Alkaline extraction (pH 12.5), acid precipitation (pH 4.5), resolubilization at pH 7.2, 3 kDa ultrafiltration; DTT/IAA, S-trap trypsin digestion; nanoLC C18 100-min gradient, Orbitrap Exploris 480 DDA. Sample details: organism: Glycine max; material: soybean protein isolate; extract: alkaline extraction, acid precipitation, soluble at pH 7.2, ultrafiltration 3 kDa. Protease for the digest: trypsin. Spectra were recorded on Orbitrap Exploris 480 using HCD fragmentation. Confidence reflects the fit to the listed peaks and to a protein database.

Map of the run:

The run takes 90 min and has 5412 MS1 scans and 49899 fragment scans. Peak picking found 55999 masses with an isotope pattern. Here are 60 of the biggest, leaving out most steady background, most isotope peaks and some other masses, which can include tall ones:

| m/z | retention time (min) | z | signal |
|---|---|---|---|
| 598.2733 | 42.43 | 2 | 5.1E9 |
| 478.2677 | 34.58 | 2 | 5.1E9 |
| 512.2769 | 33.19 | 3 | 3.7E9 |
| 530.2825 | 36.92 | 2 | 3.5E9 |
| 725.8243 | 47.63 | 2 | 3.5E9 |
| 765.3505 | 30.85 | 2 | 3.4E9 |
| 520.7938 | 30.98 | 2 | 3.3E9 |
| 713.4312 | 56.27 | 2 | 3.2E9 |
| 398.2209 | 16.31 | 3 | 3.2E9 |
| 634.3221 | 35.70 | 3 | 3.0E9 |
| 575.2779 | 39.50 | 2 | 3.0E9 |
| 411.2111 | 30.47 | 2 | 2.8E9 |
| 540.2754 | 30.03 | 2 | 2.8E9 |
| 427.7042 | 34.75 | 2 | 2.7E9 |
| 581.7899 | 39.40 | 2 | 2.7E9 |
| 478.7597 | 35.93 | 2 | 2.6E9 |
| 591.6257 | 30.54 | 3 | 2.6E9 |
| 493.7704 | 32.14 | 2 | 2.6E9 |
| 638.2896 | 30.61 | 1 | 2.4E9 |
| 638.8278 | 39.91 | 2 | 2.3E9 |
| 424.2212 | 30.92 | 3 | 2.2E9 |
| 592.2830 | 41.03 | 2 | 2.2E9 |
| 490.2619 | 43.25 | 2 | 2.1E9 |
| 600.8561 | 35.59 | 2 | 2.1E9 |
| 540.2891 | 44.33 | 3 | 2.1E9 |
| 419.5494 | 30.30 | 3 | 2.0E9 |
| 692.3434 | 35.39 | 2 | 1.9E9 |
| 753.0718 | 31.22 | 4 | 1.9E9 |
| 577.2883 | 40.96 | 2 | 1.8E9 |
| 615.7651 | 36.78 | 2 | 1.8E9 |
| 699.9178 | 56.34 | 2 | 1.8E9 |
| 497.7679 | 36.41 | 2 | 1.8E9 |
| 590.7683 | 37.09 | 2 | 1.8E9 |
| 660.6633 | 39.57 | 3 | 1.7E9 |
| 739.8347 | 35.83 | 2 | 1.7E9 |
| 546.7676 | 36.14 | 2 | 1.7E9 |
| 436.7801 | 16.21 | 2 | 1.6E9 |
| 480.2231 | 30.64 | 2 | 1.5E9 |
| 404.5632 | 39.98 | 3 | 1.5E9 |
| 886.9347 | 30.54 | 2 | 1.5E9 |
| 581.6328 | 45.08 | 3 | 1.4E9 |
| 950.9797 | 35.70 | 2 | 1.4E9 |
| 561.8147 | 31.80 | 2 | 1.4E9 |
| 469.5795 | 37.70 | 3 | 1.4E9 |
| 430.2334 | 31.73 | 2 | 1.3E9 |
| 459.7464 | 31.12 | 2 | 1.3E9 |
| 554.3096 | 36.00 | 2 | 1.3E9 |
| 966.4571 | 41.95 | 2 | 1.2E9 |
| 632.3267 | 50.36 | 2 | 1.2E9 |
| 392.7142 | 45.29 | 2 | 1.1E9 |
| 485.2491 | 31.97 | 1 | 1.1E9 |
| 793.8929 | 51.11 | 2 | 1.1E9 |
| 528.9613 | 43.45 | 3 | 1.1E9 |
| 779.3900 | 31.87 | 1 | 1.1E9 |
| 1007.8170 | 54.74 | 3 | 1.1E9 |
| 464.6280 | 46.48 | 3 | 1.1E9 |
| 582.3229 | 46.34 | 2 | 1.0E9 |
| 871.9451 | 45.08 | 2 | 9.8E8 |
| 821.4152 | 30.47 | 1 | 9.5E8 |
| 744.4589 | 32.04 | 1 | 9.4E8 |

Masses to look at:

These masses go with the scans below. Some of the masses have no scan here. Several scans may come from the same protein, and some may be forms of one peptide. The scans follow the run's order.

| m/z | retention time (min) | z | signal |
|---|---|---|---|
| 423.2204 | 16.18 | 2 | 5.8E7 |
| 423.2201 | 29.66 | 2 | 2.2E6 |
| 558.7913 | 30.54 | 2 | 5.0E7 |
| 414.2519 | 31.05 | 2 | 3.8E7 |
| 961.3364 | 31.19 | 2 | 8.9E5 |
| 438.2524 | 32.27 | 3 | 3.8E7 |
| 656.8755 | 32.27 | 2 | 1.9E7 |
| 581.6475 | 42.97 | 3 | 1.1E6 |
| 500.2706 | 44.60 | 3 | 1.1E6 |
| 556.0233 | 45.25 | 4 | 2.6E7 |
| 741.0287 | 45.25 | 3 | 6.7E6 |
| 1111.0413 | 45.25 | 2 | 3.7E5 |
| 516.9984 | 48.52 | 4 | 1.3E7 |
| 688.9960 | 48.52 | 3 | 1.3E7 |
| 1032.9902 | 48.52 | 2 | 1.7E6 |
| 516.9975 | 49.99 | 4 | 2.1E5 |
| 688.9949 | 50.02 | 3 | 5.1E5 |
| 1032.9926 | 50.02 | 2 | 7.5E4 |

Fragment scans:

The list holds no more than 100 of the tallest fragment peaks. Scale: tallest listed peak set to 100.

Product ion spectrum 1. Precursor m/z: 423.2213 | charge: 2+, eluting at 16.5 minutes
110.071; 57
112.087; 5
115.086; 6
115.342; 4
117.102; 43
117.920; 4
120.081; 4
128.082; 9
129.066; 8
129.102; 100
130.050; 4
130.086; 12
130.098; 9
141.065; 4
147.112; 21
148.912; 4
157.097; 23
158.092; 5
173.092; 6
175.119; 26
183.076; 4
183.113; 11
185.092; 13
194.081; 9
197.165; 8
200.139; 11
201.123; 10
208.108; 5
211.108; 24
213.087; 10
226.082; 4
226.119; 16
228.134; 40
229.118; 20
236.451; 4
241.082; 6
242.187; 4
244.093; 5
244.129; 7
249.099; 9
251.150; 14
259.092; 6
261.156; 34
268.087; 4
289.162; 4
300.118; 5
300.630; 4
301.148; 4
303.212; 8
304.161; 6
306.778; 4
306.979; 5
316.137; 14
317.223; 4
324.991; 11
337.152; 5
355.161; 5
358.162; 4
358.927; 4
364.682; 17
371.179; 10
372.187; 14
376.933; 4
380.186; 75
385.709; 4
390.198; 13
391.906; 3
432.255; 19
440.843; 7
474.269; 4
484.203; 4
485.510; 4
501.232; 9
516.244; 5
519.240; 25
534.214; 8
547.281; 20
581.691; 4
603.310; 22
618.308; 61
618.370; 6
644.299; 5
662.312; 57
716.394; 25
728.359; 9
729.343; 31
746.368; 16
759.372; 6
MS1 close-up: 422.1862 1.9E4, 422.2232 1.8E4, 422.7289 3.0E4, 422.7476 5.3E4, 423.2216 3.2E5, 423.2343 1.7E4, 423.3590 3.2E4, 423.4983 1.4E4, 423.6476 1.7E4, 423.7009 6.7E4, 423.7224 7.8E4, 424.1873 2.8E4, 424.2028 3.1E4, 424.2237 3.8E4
Best candidate: VQVEENK (98%)
Peak labels: y1-H2O at 129.102 | y1-NH3 at 130.086 | y1 at 147.112 | a2 at 200.139 | b2-NH3 at 211.108 | b2 at 228.134 | y2-NH3 at 244.129 | y2 at 261.156 | y5-NH3 2+ at 301.148 | internal VEE at 358.162 | y6-H2O 2+ at 364.682 | y3-H2O at 372.187 | y3 at 390.198 | y4-H2O at 501.232 | y4 at 519.240 | y5 at 618.308 | y6-H2O at 728.359 | y6-NH3 at 729.343 | y6 at 746.368

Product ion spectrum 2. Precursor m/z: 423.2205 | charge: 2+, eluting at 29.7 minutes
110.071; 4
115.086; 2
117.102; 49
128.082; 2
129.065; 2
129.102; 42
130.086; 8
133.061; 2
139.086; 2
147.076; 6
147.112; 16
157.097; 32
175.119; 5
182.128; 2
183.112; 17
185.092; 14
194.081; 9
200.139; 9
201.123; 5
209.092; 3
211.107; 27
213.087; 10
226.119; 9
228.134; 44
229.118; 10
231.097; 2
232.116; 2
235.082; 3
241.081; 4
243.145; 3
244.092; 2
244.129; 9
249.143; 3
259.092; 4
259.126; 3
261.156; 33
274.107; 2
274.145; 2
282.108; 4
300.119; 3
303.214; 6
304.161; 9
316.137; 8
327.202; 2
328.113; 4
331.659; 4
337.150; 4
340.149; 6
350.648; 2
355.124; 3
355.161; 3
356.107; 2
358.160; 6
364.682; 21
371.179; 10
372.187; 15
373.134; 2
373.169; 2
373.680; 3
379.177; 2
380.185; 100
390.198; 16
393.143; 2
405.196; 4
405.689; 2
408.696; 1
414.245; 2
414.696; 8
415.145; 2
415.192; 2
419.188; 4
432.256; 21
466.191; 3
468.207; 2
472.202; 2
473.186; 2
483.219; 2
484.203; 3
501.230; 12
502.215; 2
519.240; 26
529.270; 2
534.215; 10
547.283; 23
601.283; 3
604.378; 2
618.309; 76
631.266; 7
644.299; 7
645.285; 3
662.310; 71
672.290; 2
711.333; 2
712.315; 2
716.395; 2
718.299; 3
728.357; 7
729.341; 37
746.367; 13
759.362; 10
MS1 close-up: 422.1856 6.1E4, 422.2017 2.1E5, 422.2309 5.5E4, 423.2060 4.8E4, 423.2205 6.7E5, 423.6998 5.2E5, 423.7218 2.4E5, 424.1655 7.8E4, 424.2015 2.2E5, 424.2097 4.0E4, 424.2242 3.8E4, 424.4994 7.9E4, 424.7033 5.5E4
Same precursor as scan 1, but 13 min later. The peaks in common include scan 1's b2, y1, y2, y3, y4, y5 and y6.
Best candidate: VQVEENK (98%)
Peak labels: y1-H2O at 129.102 | y1-NH3 at 130.086 | y1 at 147.112 | a2 at 200.139 | b2-NH3 at 211.107 | b2 at 228.134 | y2-H2O at 243.145 | y2-NH3 at 244.129 | y2 at 261.156 | b3 at 327.202 | internal VEE-H2O at 340.149 | internal EEN-H2O at 355.124 | internal VEE at 358.160 | y6-H2O 2+ at 364.682 | y3-H2O at 372.187 | internal EEN at 373.134 | y3-NH3 at 373.169 | y3 at 390.198 | internal VEEN at 472.202 | y4-H2O at 501.230 | y4-NH3 at 502.215 | y4 at 519.240 | y5-NH3 at 601.283 | y5 at 618.309 | y6-H2O at 728.357 | y6-NH3 at 729.341 | y6 at 746.367

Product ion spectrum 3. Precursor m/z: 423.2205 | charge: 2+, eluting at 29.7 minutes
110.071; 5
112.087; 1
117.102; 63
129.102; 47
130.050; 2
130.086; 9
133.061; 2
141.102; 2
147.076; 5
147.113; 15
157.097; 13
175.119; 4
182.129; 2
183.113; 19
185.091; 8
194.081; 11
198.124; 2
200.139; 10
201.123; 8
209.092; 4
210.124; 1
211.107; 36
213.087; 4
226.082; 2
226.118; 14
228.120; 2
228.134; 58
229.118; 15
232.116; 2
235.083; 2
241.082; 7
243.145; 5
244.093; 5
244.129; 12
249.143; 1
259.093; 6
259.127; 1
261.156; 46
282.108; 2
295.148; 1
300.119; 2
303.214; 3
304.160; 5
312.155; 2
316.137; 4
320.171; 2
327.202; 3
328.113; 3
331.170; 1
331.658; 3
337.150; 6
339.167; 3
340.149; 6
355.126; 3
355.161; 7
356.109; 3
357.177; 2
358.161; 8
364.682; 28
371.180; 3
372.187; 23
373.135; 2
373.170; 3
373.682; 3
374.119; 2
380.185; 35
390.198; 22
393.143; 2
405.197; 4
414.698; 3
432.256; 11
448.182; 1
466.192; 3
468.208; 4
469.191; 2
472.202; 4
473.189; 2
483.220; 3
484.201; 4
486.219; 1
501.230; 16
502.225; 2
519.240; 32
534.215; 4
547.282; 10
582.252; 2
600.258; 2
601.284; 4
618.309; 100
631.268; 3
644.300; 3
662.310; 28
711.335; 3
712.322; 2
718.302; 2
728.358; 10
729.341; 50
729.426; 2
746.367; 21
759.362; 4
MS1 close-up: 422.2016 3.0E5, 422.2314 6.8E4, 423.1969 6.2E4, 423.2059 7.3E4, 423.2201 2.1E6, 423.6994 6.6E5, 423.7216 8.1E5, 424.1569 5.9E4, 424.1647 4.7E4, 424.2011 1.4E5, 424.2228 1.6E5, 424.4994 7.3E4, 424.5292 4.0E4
The same precursor as scan 2 and at about the same time. The peaks in common include scan 2's b2, b3, y1, y2, y3, y4, y5 and y6.
Best candidate: VQVEENK (98%)
Peak labels: y1-H2O at 129.102 | y1-NH3 at 130.086 | y1 at 147.113 | a2 at 200.139 | internal VE-CO at 201.123 | b2-H2O at 210.124 | b2-NH3 at 211.107 | internal EN-H2O at 226.082 | b2 at 228.134 | internal VE at 229.118 | internal EE-H2O at 241.082 | y2-H2O at 243.145 | internal EN at 244.093 | y2-NH3 at 244.129 | internal EE at 259.093 | y2 at 261.156 | b3 at 327.202 | internal QVE-H2O at 339.167 | internal VEE-H2O at 340.149 | internal EEN-H2O at 355.126 | internal QVE at 357.177 | internal VEE at 358.161 | y6-H2O 2+ at 364.682 | y3-H2O at 372.187 | internal EEN at 373.135 | y3-NH3 at 373.170 | y3 at 390.198 | internal VEEN at 472.202 | internal QVEE at 486.219 | y4-H2O at 501.230 | y4 at 519.240 | y5-NH3 at 601.284 | y5 at 618.309 | y6-H2O at 728.358 | y6-NH3 at 729.341 | y6 at 746.367

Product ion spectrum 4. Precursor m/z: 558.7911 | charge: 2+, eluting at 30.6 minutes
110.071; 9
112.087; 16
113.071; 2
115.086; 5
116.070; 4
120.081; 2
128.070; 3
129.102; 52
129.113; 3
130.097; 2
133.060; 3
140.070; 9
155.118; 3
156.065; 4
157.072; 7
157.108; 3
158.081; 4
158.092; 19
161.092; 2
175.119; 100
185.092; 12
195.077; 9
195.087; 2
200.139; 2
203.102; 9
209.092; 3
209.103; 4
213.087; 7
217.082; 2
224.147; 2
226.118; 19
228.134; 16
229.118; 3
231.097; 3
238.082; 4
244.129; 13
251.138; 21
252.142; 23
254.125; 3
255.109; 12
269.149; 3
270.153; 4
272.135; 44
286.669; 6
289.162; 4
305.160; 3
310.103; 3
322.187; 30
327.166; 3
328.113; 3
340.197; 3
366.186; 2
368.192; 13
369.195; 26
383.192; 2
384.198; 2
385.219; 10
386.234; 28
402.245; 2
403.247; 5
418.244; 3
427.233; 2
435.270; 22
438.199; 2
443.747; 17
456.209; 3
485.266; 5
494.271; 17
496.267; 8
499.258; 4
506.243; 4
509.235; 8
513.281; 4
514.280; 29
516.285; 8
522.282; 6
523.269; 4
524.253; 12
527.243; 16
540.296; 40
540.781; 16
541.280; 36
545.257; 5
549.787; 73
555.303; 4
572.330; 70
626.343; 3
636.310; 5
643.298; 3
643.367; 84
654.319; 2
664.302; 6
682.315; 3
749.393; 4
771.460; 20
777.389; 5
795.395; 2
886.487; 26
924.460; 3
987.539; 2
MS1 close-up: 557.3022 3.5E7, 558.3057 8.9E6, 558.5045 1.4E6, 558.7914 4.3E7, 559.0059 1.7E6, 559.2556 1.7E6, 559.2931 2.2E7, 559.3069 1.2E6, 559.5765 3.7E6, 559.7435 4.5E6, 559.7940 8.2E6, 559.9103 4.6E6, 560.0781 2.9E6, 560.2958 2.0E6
Best candidate: ETDKAHIFR (99%)
Peak labels: H immonium at 110.071 | R-NH3 immonium at 112.087 | F immonium at 120.081 | R immonium at 129.113 | y1-H2O at 157.108 | y1-NH3 at 158.092 | y1 at 175.119 | internal KA at 200.139 | a2 at 203.102 | internal AH at 209.103 | b2-H2O at 213.087 | internal TD at 217.082 | b2 at 231.097 | internal DK at 244.129 | y4 2+ at 286.669 | y2-NH3 at 305.160 | y2 at 322.187 | b3-H2O at 328.113 | y6 2+ at 386.234 | y3-NH3 at 418.244 | y3 at 435.270 | y7 2+ at 443.747 | b4-H2O at 456.209 | y8-H2O 2+ at 485.266 | y8 2+ at 494.271 | b5-H2O at 527.243 | b5 at 545.257 | prec-H2O 2+ at 549.787 | y4-NH3 at 555.303 | y4 at 572.330 | y5-NH3 at 626.343 | y5 at 643.367 | a6 at 654.319 | b6-H2O at 664.302 | b6 at 682.315 | y6 at 771.460 | b7-H2O at 777.389 | b7 at 795.395 | y7 at 886.487 | b8-H2O at 924.460 | y8 at 987.539

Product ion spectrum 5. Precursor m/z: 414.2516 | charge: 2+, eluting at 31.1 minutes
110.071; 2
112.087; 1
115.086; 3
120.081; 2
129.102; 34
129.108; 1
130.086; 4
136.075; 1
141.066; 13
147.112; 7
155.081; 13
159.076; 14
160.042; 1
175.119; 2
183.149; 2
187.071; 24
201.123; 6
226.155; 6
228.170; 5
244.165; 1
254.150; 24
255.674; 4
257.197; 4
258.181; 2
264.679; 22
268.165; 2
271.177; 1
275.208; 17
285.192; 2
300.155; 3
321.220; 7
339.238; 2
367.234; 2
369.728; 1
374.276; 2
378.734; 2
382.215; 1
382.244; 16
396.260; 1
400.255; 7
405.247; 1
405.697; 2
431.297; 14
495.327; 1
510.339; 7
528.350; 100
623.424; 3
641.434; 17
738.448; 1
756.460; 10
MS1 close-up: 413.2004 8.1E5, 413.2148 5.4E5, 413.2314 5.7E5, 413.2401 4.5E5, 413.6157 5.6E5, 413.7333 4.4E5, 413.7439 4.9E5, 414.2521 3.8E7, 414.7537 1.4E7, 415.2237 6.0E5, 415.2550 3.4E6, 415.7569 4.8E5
Best candidate: ADLPGVKK (99%)
Peak labels: y1-H2O at 129.102 | y1-NH3 at 130.086 | y1 at 147.112 | internal PG at 155.081 | a2 at 159.076 | b2 at 187.071 | internal VK at 228.170 | internal PGV at 254.150 | y2-H2O at 257.197 | y2-NH3 at 258.181 | y5 2+ at 264.679 | internal LPG at 268.165 | y2 at 275.208 | internal GVK at 285.192 | b3 at 300.155 | y6 2+ at 321.220 | internal LPGV at 367.234 | y7-H2O 2+ at 369.728 | y3 at 374.276 | y7 2+ at 378.734 | internal PGVK at 382.244 | prec-H2O 2+ at 405.247 | y4 at 431.297 | y5 at 528.350 | y6 at 641.434 | y7-H2O at 738.448 | y7 at 756.460

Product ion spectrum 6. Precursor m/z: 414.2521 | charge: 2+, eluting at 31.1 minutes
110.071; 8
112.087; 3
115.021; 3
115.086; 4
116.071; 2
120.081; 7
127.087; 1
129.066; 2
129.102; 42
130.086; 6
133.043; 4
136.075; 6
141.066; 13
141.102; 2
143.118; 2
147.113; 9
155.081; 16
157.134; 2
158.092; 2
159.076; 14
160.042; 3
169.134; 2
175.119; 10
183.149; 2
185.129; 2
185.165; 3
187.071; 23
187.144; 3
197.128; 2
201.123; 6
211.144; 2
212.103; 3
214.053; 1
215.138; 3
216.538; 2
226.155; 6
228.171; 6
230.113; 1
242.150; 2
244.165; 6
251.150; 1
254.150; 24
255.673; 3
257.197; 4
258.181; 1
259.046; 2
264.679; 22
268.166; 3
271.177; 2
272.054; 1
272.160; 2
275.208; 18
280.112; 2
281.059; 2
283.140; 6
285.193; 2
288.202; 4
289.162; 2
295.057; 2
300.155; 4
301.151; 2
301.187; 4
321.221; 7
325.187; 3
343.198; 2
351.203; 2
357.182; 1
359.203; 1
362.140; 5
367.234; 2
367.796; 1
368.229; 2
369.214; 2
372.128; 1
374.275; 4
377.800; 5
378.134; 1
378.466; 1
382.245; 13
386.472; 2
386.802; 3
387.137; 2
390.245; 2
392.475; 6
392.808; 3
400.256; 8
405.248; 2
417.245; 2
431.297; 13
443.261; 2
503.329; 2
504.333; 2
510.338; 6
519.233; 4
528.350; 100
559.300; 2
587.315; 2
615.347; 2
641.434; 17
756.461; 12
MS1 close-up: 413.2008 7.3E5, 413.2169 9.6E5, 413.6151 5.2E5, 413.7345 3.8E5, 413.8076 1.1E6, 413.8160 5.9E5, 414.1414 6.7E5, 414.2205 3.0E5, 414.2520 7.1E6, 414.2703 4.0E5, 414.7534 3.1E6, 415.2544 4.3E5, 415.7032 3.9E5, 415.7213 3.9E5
Same precursor as scan 5 and at about the same time. Shared peaks include that scan's y2, y3, y4, y5, y5 2+, y6, y6 2+ and y7.
Best candidate: ADLPGVKK (99%)
Peak labels: internal PG-CO at 127.087 | y1-H2O at 129.102 | y1-NH3 at 130.086 | y1 at 147.113 | internal PG at 155.081 | a2 at 159.076 | internal LP-CO at 183.149 | b2 at 187.071 | internal LP at 211.144 | internal VK at 228.171 | internal PGV at 254.150 | y2-H2O at 257.197 | y2-NH3 at 258.181 | y5 2+ at 264.679 | internal LPG at 268.166 | a3 at 272.160 | y2 at 275.208 | internal GVK at 285.193 | b3 at 300.155 | y6 2+ at 321.221 | internal LPGV at 367.234 | y3 at 374.275 | internal PGVK at 382.245 | prec-H2O 2+ at 405.248 | y4 at 431.297 | y5 at 528.350 | y6 at 641.434 | y7 at 756.461

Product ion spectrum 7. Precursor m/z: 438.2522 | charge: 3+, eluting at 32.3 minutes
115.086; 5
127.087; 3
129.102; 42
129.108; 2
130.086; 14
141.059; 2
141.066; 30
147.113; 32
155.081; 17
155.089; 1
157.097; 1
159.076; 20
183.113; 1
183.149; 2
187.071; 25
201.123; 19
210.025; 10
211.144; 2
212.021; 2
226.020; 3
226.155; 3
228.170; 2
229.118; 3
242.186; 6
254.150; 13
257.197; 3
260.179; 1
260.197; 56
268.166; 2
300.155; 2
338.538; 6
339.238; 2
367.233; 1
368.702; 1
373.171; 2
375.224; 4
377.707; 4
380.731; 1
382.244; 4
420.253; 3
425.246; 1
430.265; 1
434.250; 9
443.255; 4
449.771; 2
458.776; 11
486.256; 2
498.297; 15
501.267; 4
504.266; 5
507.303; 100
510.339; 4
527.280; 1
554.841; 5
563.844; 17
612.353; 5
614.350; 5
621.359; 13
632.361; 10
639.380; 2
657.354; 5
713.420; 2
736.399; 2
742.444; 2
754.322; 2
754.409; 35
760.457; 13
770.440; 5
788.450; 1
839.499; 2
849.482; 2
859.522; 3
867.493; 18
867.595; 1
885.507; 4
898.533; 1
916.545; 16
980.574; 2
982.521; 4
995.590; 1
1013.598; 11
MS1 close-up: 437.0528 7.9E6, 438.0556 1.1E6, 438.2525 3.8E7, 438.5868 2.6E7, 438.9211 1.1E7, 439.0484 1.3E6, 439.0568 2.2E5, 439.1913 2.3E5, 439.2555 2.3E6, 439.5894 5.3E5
Relative to scan 6, the neutral mass is about 485.25 Da heavier. The peaks in common include scan 6's b2, b3 and y1. Shifted by that mass, divided by the ion's charge: scan 6's y2 to 760.457 (y6 here), y3 to 859.522 (y7 here), y4 to 916.545 (y8 here), y5 to 1013.598 (y9 here), y5 2+ to 507.303 (y9 2+ here).
Best candidate: ADLPGVKKEDLK (99%)
Peak labels: internal PG-CO at 127.087 | y1-H2O at 129.102 | y1-NH3 at 130.086 | y1 at 147.113 | internal PG at 155.081 | internal GV at 157.097 | a2 at 159.076 | internal LP-CO at 183.149 | b2 at 187.071 | internal DL-CO at 201.123 | internal LP at 211.144 | internal VK at 228.170 | internal DL at 229.118 | y2-H2O at 242.186 | internal PGV at 254.150 | internal KK at 257.197 | y2 at 260.197 | internal LPG at 268.166 | b3 at 300.155 | y9 3+ at 338.538 | internal LPGV at 367.233 | internal KED at 373.171 | y3 at 375.224 | y6 2+ at 380.731 | internal PGVK at 382.244 | y7 2+ at 430.265 | y8-H2O 2+ at 449.771 | y8 2+ at 458.776 | y4-H2O at 486.256 | y9-H2O 2+ at 498.297 | internal KKED at 501.267 | y4 at 504.266 | y9 2+ at 507.303 | internal PGVKK at 510.339 | b10 2+ at 527.280 | y10-H2O 2+ at 554.841 | y10 2+ at 563.844 | y11-H2O 2+ at 612.353 | y5-H2O at 614.350 | y11 2+ at 621.359 | y5 at 632.361 | internal PGVKKE at 639.380 | y6-H2O at 742.444 | y6 at 760.457 | y7 at 859.522 | y8-H2O at 898.533 | y8 at 916.545 | y9-H2O at 995.590 | y9 at 1013.598

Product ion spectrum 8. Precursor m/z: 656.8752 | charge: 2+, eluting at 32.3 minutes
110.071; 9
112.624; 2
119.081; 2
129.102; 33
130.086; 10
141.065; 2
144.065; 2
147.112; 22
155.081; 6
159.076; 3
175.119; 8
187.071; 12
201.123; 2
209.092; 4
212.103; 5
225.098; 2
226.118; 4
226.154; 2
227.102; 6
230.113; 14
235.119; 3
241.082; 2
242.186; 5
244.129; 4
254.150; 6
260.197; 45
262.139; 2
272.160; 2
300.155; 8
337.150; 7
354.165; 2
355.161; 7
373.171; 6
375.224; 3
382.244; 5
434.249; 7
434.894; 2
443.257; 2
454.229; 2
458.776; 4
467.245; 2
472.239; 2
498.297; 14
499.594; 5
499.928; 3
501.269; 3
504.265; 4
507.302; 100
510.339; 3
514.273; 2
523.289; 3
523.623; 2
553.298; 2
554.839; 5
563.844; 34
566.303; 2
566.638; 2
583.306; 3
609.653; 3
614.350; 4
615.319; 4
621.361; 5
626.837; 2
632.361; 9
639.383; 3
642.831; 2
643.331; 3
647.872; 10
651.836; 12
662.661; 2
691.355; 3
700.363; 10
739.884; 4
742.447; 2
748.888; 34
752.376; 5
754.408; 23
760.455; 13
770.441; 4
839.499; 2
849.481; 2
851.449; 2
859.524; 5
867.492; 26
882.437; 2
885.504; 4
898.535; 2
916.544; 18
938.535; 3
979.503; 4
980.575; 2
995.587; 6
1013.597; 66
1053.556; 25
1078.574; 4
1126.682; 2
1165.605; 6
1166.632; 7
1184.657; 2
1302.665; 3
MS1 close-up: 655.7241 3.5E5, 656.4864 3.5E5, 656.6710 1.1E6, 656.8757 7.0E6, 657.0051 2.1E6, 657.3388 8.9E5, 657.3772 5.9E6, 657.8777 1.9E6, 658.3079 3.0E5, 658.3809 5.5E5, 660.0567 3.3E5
The same neutral mass as scan 7, at another charge and at about the same time. The peaks in common include that scan's y6, y7, y8, y8 2+, y9, y9 2+, y10 2+ and y11 2+.
Best candidate: ADLPGVKKEDLK (99%)
Peak labels: y1-H2O at 129.102 | y1-NH3 at 130.086 | y1 at 147.112 | internal PG at 155.081 | a2 at 159.076 | b2 at 187.071 | y2-H2O at 242.186 | internal PGV at 254.150 | y2 at 260.197 | a3 at 272.160 | b3 at 300.155 | internal KED-H2O at 355.161 | internal KED at 373.171 | y3 at 375.224 | internal PGVK at 382.244 | b5 at 454.229 | y8 2+ at 458.776 | y9-H2O 2+ at 498.297 | internal KKED at 501.269 | y4 at 504.265 | y9 2+ at 507.302 | internal PGVKK at 510.339 | b6 at 553.298 | y10-H2O 2+ at 554.839 | y10 2+ at 563.844 | y5-H2O at 614.350 | y11 2+ at 621.361 | y5 at 632.361 | internal PGVKKE at 639.383 | prec-H2O 2+ at 647.872 | y6-H2O at 742.447 | y6 at 760.455 | y7 at 859.524 | y8-H2O at 898.535 | y8 at 916.544 | b9 at 938.535 | y9-H2O at 995.587 | y9 at 1013.597 | b10 at 1053.556 | y10 at 1126.682 | b11 at 1166.632

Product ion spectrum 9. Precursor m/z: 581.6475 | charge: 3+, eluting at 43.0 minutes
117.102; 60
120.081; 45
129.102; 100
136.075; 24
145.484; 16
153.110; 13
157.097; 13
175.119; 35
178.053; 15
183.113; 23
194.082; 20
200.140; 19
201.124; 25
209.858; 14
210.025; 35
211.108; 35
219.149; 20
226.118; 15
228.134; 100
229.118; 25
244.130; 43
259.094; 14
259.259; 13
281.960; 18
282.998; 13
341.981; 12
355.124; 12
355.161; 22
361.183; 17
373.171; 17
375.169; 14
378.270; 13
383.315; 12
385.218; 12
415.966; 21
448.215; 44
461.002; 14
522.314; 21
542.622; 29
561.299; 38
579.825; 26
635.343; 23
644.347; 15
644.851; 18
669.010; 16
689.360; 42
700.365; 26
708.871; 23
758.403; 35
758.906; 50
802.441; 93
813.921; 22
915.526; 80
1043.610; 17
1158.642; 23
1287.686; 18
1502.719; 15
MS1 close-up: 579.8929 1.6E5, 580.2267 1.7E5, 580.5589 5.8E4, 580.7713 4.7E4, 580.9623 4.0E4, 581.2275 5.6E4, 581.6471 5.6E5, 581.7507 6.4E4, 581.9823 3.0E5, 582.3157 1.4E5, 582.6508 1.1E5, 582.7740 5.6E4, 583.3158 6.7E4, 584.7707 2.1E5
Compared with scan 1, this peptide measures about 897.49 Da heavier. The peaks in common include scan 1's b2. Shifted by that mass: scan 1's y2 to 1158.642 (y10 here), y3 to 1287.686 (y11 here).
Best candidate: VQVEEN(+0.98)KILQISGER (99%)
Peak labels: y1 at 175.119 | internal IS-H2O at 183.113 | a2 at 200.140 | internal IS at 201.124 | b2-NH3 at 211.108 | b2 at 228.134 | internal VE at 229.118 | internal N(+0.98)K at 244.130 | internal EE at 259.094 | internal EN(+0.98)K-H2O at 355.161 | y3 at 361.183 | internal EN(+0.98)K at 373.171 | y4 at 448.215 | y9 2+ at 522.314 | y5 at 561.299 | y10 2+ at 579.825 | y11-H2O 2+ at 635.343 | y11 2+ at 644.347 | y11 2+ M+1 at 644.851 | y6 at 689.360 | y12 2+ at 708.871 | y13 2+ at 758.403 | y13 2+ M+1 at 758.906 | y7 at 802.441 | y14-NH3 2+ at 813.921 | y8 at 915.526 | y10 at 1158.642 | y11 at 1287.686

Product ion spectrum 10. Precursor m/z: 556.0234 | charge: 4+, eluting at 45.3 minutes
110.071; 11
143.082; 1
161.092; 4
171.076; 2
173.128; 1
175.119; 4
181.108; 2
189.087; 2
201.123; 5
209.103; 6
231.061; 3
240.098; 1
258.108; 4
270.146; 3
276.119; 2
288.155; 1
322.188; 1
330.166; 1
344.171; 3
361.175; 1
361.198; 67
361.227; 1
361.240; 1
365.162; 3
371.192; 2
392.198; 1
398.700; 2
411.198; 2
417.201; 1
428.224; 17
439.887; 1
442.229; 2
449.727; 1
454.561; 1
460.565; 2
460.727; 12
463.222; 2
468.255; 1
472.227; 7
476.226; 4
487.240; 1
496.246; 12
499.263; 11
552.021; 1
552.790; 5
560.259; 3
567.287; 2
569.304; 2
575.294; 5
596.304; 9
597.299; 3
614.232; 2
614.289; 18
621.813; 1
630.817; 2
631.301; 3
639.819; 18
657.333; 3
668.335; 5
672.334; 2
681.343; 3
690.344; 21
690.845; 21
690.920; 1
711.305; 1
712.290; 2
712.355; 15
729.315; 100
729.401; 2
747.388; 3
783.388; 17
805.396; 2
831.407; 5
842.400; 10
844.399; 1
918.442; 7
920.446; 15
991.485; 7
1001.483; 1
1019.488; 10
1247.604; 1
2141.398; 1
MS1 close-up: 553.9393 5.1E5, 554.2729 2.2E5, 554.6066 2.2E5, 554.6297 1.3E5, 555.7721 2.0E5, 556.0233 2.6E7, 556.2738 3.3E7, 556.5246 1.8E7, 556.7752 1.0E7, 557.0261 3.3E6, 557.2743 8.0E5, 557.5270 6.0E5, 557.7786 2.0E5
Best candidate: RVGDADDITSSLAHAHVDWR (99%)
Peak labels: H immonium at 110.071 | internal TS-CO at 161.092 | internal TS-H2O at 171.076 | internal SL-CO at 173.128 | y1 at 175.119 | internal AH-CO at 181.108 | internal TS at 189.087 | internal SL at 201.123 | internal AH at 209.103 | internal DD at 231.061 | internal TSS-H2O at 258.108 | internal SSL-H2O at 270.146 | internal TSS at 276.119 | internal SSL at 288.155 | internal LAH at 322.188 | internal DIT at 330.166 | y2-NH3 at 344.171 | y2 at 361.198 | b7 2+ at 365.162 | y6 2+ at 392.198 | b4-NH3 at 411.198 | internal DITS at 417.201 | b4 at 428.224 | y12 3+ at 460.565 | y7 2+ at 460.727 | b9-H2O 2+ at 463.222 | b9 2+ at 472.227 | y3 at 476.226 | y8-H2O 2+ at 487.240 | y8 2+ at 496.246 | b5 at 499.263 | y9 2+ at 552.790 | y4 at 575.294 | y10 2+ at 596.304 | b6 at 614.289 | y11-H2O 2+ at 630.817 | y11-NH3 2+ at 631.301 | y11 2+ at 639.819 | y12-H2O 2+ at 681.343 | y12 2+ at 690.344 | y12 2+ M+1 at 690.845 | b7-H2O at 711.305 | b7-NH3 at 712.290 | y5 at 712.355 | b7 at 729.315 | y6 at 783.388 | b8 at 842.400 | y7 at 920.446 | y8 at 991.485

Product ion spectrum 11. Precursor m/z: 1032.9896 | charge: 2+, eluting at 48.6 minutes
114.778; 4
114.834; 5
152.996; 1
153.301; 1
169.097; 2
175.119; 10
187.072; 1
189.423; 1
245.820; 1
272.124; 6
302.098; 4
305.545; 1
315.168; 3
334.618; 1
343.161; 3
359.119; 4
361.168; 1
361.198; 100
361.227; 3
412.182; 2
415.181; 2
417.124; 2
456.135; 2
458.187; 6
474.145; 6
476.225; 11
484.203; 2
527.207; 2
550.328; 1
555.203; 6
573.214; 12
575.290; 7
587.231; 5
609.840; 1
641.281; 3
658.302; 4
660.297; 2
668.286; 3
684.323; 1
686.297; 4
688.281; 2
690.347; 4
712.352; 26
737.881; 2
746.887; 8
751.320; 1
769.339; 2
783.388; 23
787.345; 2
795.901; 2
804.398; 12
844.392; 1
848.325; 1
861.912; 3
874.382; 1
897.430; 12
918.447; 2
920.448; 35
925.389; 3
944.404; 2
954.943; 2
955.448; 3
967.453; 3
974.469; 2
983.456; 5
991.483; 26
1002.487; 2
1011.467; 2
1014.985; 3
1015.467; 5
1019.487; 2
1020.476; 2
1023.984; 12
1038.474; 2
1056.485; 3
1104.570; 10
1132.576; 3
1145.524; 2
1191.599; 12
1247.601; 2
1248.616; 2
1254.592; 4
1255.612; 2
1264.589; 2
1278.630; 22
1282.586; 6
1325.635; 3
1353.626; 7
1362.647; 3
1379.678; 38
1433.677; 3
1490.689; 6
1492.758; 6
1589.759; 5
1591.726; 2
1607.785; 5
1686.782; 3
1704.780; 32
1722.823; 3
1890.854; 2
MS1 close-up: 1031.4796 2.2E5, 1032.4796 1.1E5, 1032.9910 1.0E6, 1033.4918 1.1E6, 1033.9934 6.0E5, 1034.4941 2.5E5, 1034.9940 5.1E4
Relative to scan 10, this peptide measures about 156.10 Da lighter. Recurring here: scan 10's y2, y3, y4, y5, y6, y7, y8 and y12 2+. Shifted by that mass: that scan's b4 to 272.124 (b3 here), b5 to 343.161 (b4 here), b6 to 458.187 (b5 here), b7 to 573.214 (b6 here), b8 to 686.297 (b7 here).
Best candidate: VGDADDITSSLAHAHVDWR (99%)
Peak labels: y1 at 175.119 | internal DA at 187.072 | b3 at 272.124 | internal DAD at 302.098 | a4 at 315.168 | b4 at 343.161 | internal GDAD at 359.119 | y2 at 361.198 | internal ADDI at 415.181 | internal DADD at 417.124 | b5 at 458.187 | y3 at 476.225 | b6-H2O at 555.203 | b6 at 573.214 | y4 at 575.290 | a7 at 658.302 | b7-H2O at 668.286 | b7 at 686.297 | y12 2+ at 690.347 | y5 at 712.352 | y13-H2O 2+ at 737.881 | y13 2+ at 746.887 | b8-H2O at 769.339 | y6 at 783.388 | b8 at 787.345 | y14 2+ at 804.398 | y15 2+ at 861.912 | b9 at 874.382 | y16 2+ at 897.430 | y7 at 920.448 | y17 2+ at 954.943 | y17 2+ M+1 at 955.448 | y18 2+ at 983.456 | y8 at 991.483 | prec-H2O 2+ at 1023.984 | b11-H2O at 1056.485 | y9 at 1104.570 | b12 at 1145.524 | y10 at 1191.599 | a13 at 1254.592 | b13-H2O at 1264.589 | y11 at 1278.630 | b13 at 1282.586 | a14 at 1325.635 | b14 at 1353.626 | y12-NH3 at 1362.647 | y12 at 1379.678 | b15 at 1490.689 | y13 at 1492.758 | b16 at 1589.759 | y14 at 1607.785 | b17-H2O at 1686.782 | b17 at 1704.780 | y15 at 1722.823 | b18 at 1890.854

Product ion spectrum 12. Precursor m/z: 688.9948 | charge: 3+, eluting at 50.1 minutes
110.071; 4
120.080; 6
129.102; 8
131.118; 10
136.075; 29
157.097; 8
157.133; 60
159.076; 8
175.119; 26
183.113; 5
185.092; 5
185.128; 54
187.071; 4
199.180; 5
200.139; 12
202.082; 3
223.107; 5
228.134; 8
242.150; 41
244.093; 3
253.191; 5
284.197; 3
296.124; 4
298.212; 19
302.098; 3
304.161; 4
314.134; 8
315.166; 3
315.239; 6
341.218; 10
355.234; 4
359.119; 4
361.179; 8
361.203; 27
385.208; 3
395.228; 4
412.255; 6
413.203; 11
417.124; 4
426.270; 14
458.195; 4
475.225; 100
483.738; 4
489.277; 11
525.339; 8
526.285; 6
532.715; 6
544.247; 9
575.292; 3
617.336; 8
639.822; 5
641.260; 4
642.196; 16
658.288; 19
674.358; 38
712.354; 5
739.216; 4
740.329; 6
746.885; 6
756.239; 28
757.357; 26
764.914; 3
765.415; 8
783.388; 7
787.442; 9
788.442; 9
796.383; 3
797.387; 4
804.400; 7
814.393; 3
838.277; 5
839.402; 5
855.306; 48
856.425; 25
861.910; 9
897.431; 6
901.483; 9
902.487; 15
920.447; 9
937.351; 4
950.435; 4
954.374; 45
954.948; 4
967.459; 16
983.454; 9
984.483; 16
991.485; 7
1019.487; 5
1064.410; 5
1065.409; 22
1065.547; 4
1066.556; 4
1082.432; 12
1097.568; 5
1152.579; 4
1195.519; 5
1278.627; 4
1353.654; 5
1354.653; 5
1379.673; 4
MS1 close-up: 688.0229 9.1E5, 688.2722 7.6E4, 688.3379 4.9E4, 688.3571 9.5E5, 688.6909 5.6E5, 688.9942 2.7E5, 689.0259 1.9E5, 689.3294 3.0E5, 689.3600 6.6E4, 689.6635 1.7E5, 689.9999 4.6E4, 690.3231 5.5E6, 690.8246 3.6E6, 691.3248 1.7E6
Same neutral mass as scan 11, in a different charge state, but 2 min later. Shared peaks include scan 11's y11, y12, y13 2+, y14 2+, y15 2+, y16 2+, y17 2+ and y18 2+.
Best candidate: VGDADDITSSLAHAHVDWR (90%)
Peak labels: H immonium at 110.071 | a2 at 129.102 | b2 at 157.097 | y1 at 175.119 | y2 at 361.203 | y4 at 575.292 | y11 2+ at 639.822 | y5 at 712.354 | y13 2+ at 746.885 | y6 at 783.388 | y14 2+ at 804.400 | y15 2+ at 861.910 | y16 2+ at 897.431 | y7 at 920.447 | y17 2+ at 954.948 | y18 2+ at 983.454 | y8 at 991.485 | y11 at 1278.627 | y12 at 1379.673
Likely co-fragmented peptide: AIPSEVLSNSYNLGQSQVR, 3+, precursor 688.02. Ions: b2 at 185.128 | y4 at 489.277 | y5 at 617.336 | y6 at 674.358 | y7 at 787.442 | y8 at 901.483

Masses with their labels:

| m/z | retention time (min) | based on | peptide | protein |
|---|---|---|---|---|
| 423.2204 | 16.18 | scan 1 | VQVEENK | PM31 |
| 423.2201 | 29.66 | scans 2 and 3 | VQVEENK | PM31 |
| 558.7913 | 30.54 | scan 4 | ETDKAHIFR | PM31 |
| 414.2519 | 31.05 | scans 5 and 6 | ADLPGVKK | PM31 |
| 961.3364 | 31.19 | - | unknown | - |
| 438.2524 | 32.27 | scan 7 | ADLPGVKKEDLK | PM31 |
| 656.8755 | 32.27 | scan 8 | ADLPGVKKEDLK | PM31 |
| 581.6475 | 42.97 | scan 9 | VQVEEN(+0.98)KILQISGER | PM31 |
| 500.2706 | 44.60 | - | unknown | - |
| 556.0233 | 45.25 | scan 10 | RVGDADDITSSLAHAHVDWR | PM31 |
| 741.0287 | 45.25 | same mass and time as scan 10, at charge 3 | RVGDADDITSSLAHAHVDWR | PM31 |
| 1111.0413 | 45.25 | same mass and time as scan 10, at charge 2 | RVGDADDITSSLAHAHVDWR | PM31 |
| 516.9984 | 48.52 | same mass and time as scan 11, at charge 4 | VGDADDITSSLAHAHVDWR | PM31 |
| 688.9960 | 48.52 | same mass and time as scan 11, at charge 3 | VGDADDITSSLAHAHVDWR | PM31 |
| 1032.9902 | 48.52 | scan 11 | VGDADDITSSLAHAHVDWR | PM31 |
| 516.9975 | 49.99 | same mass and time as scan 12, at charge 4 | VGDADDITSSLAHAHVDWR | PM31 |
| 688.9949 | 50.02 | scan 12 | VGDADDITSSLAHAHVDWR | PM31 |
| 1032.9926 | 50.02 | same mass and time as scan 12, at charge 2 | VGDADDITSSLAHAHVDWR | PM31 |

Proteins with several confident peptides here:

- Scans 1, 2, 3, 4, 5, 6, 7, 8, 9, 10, 11 and 12: 7 peptides of Seed maturation protein PM31 (PM31, Q9XET1). These scans cover residues 31-86 of its 153 residues.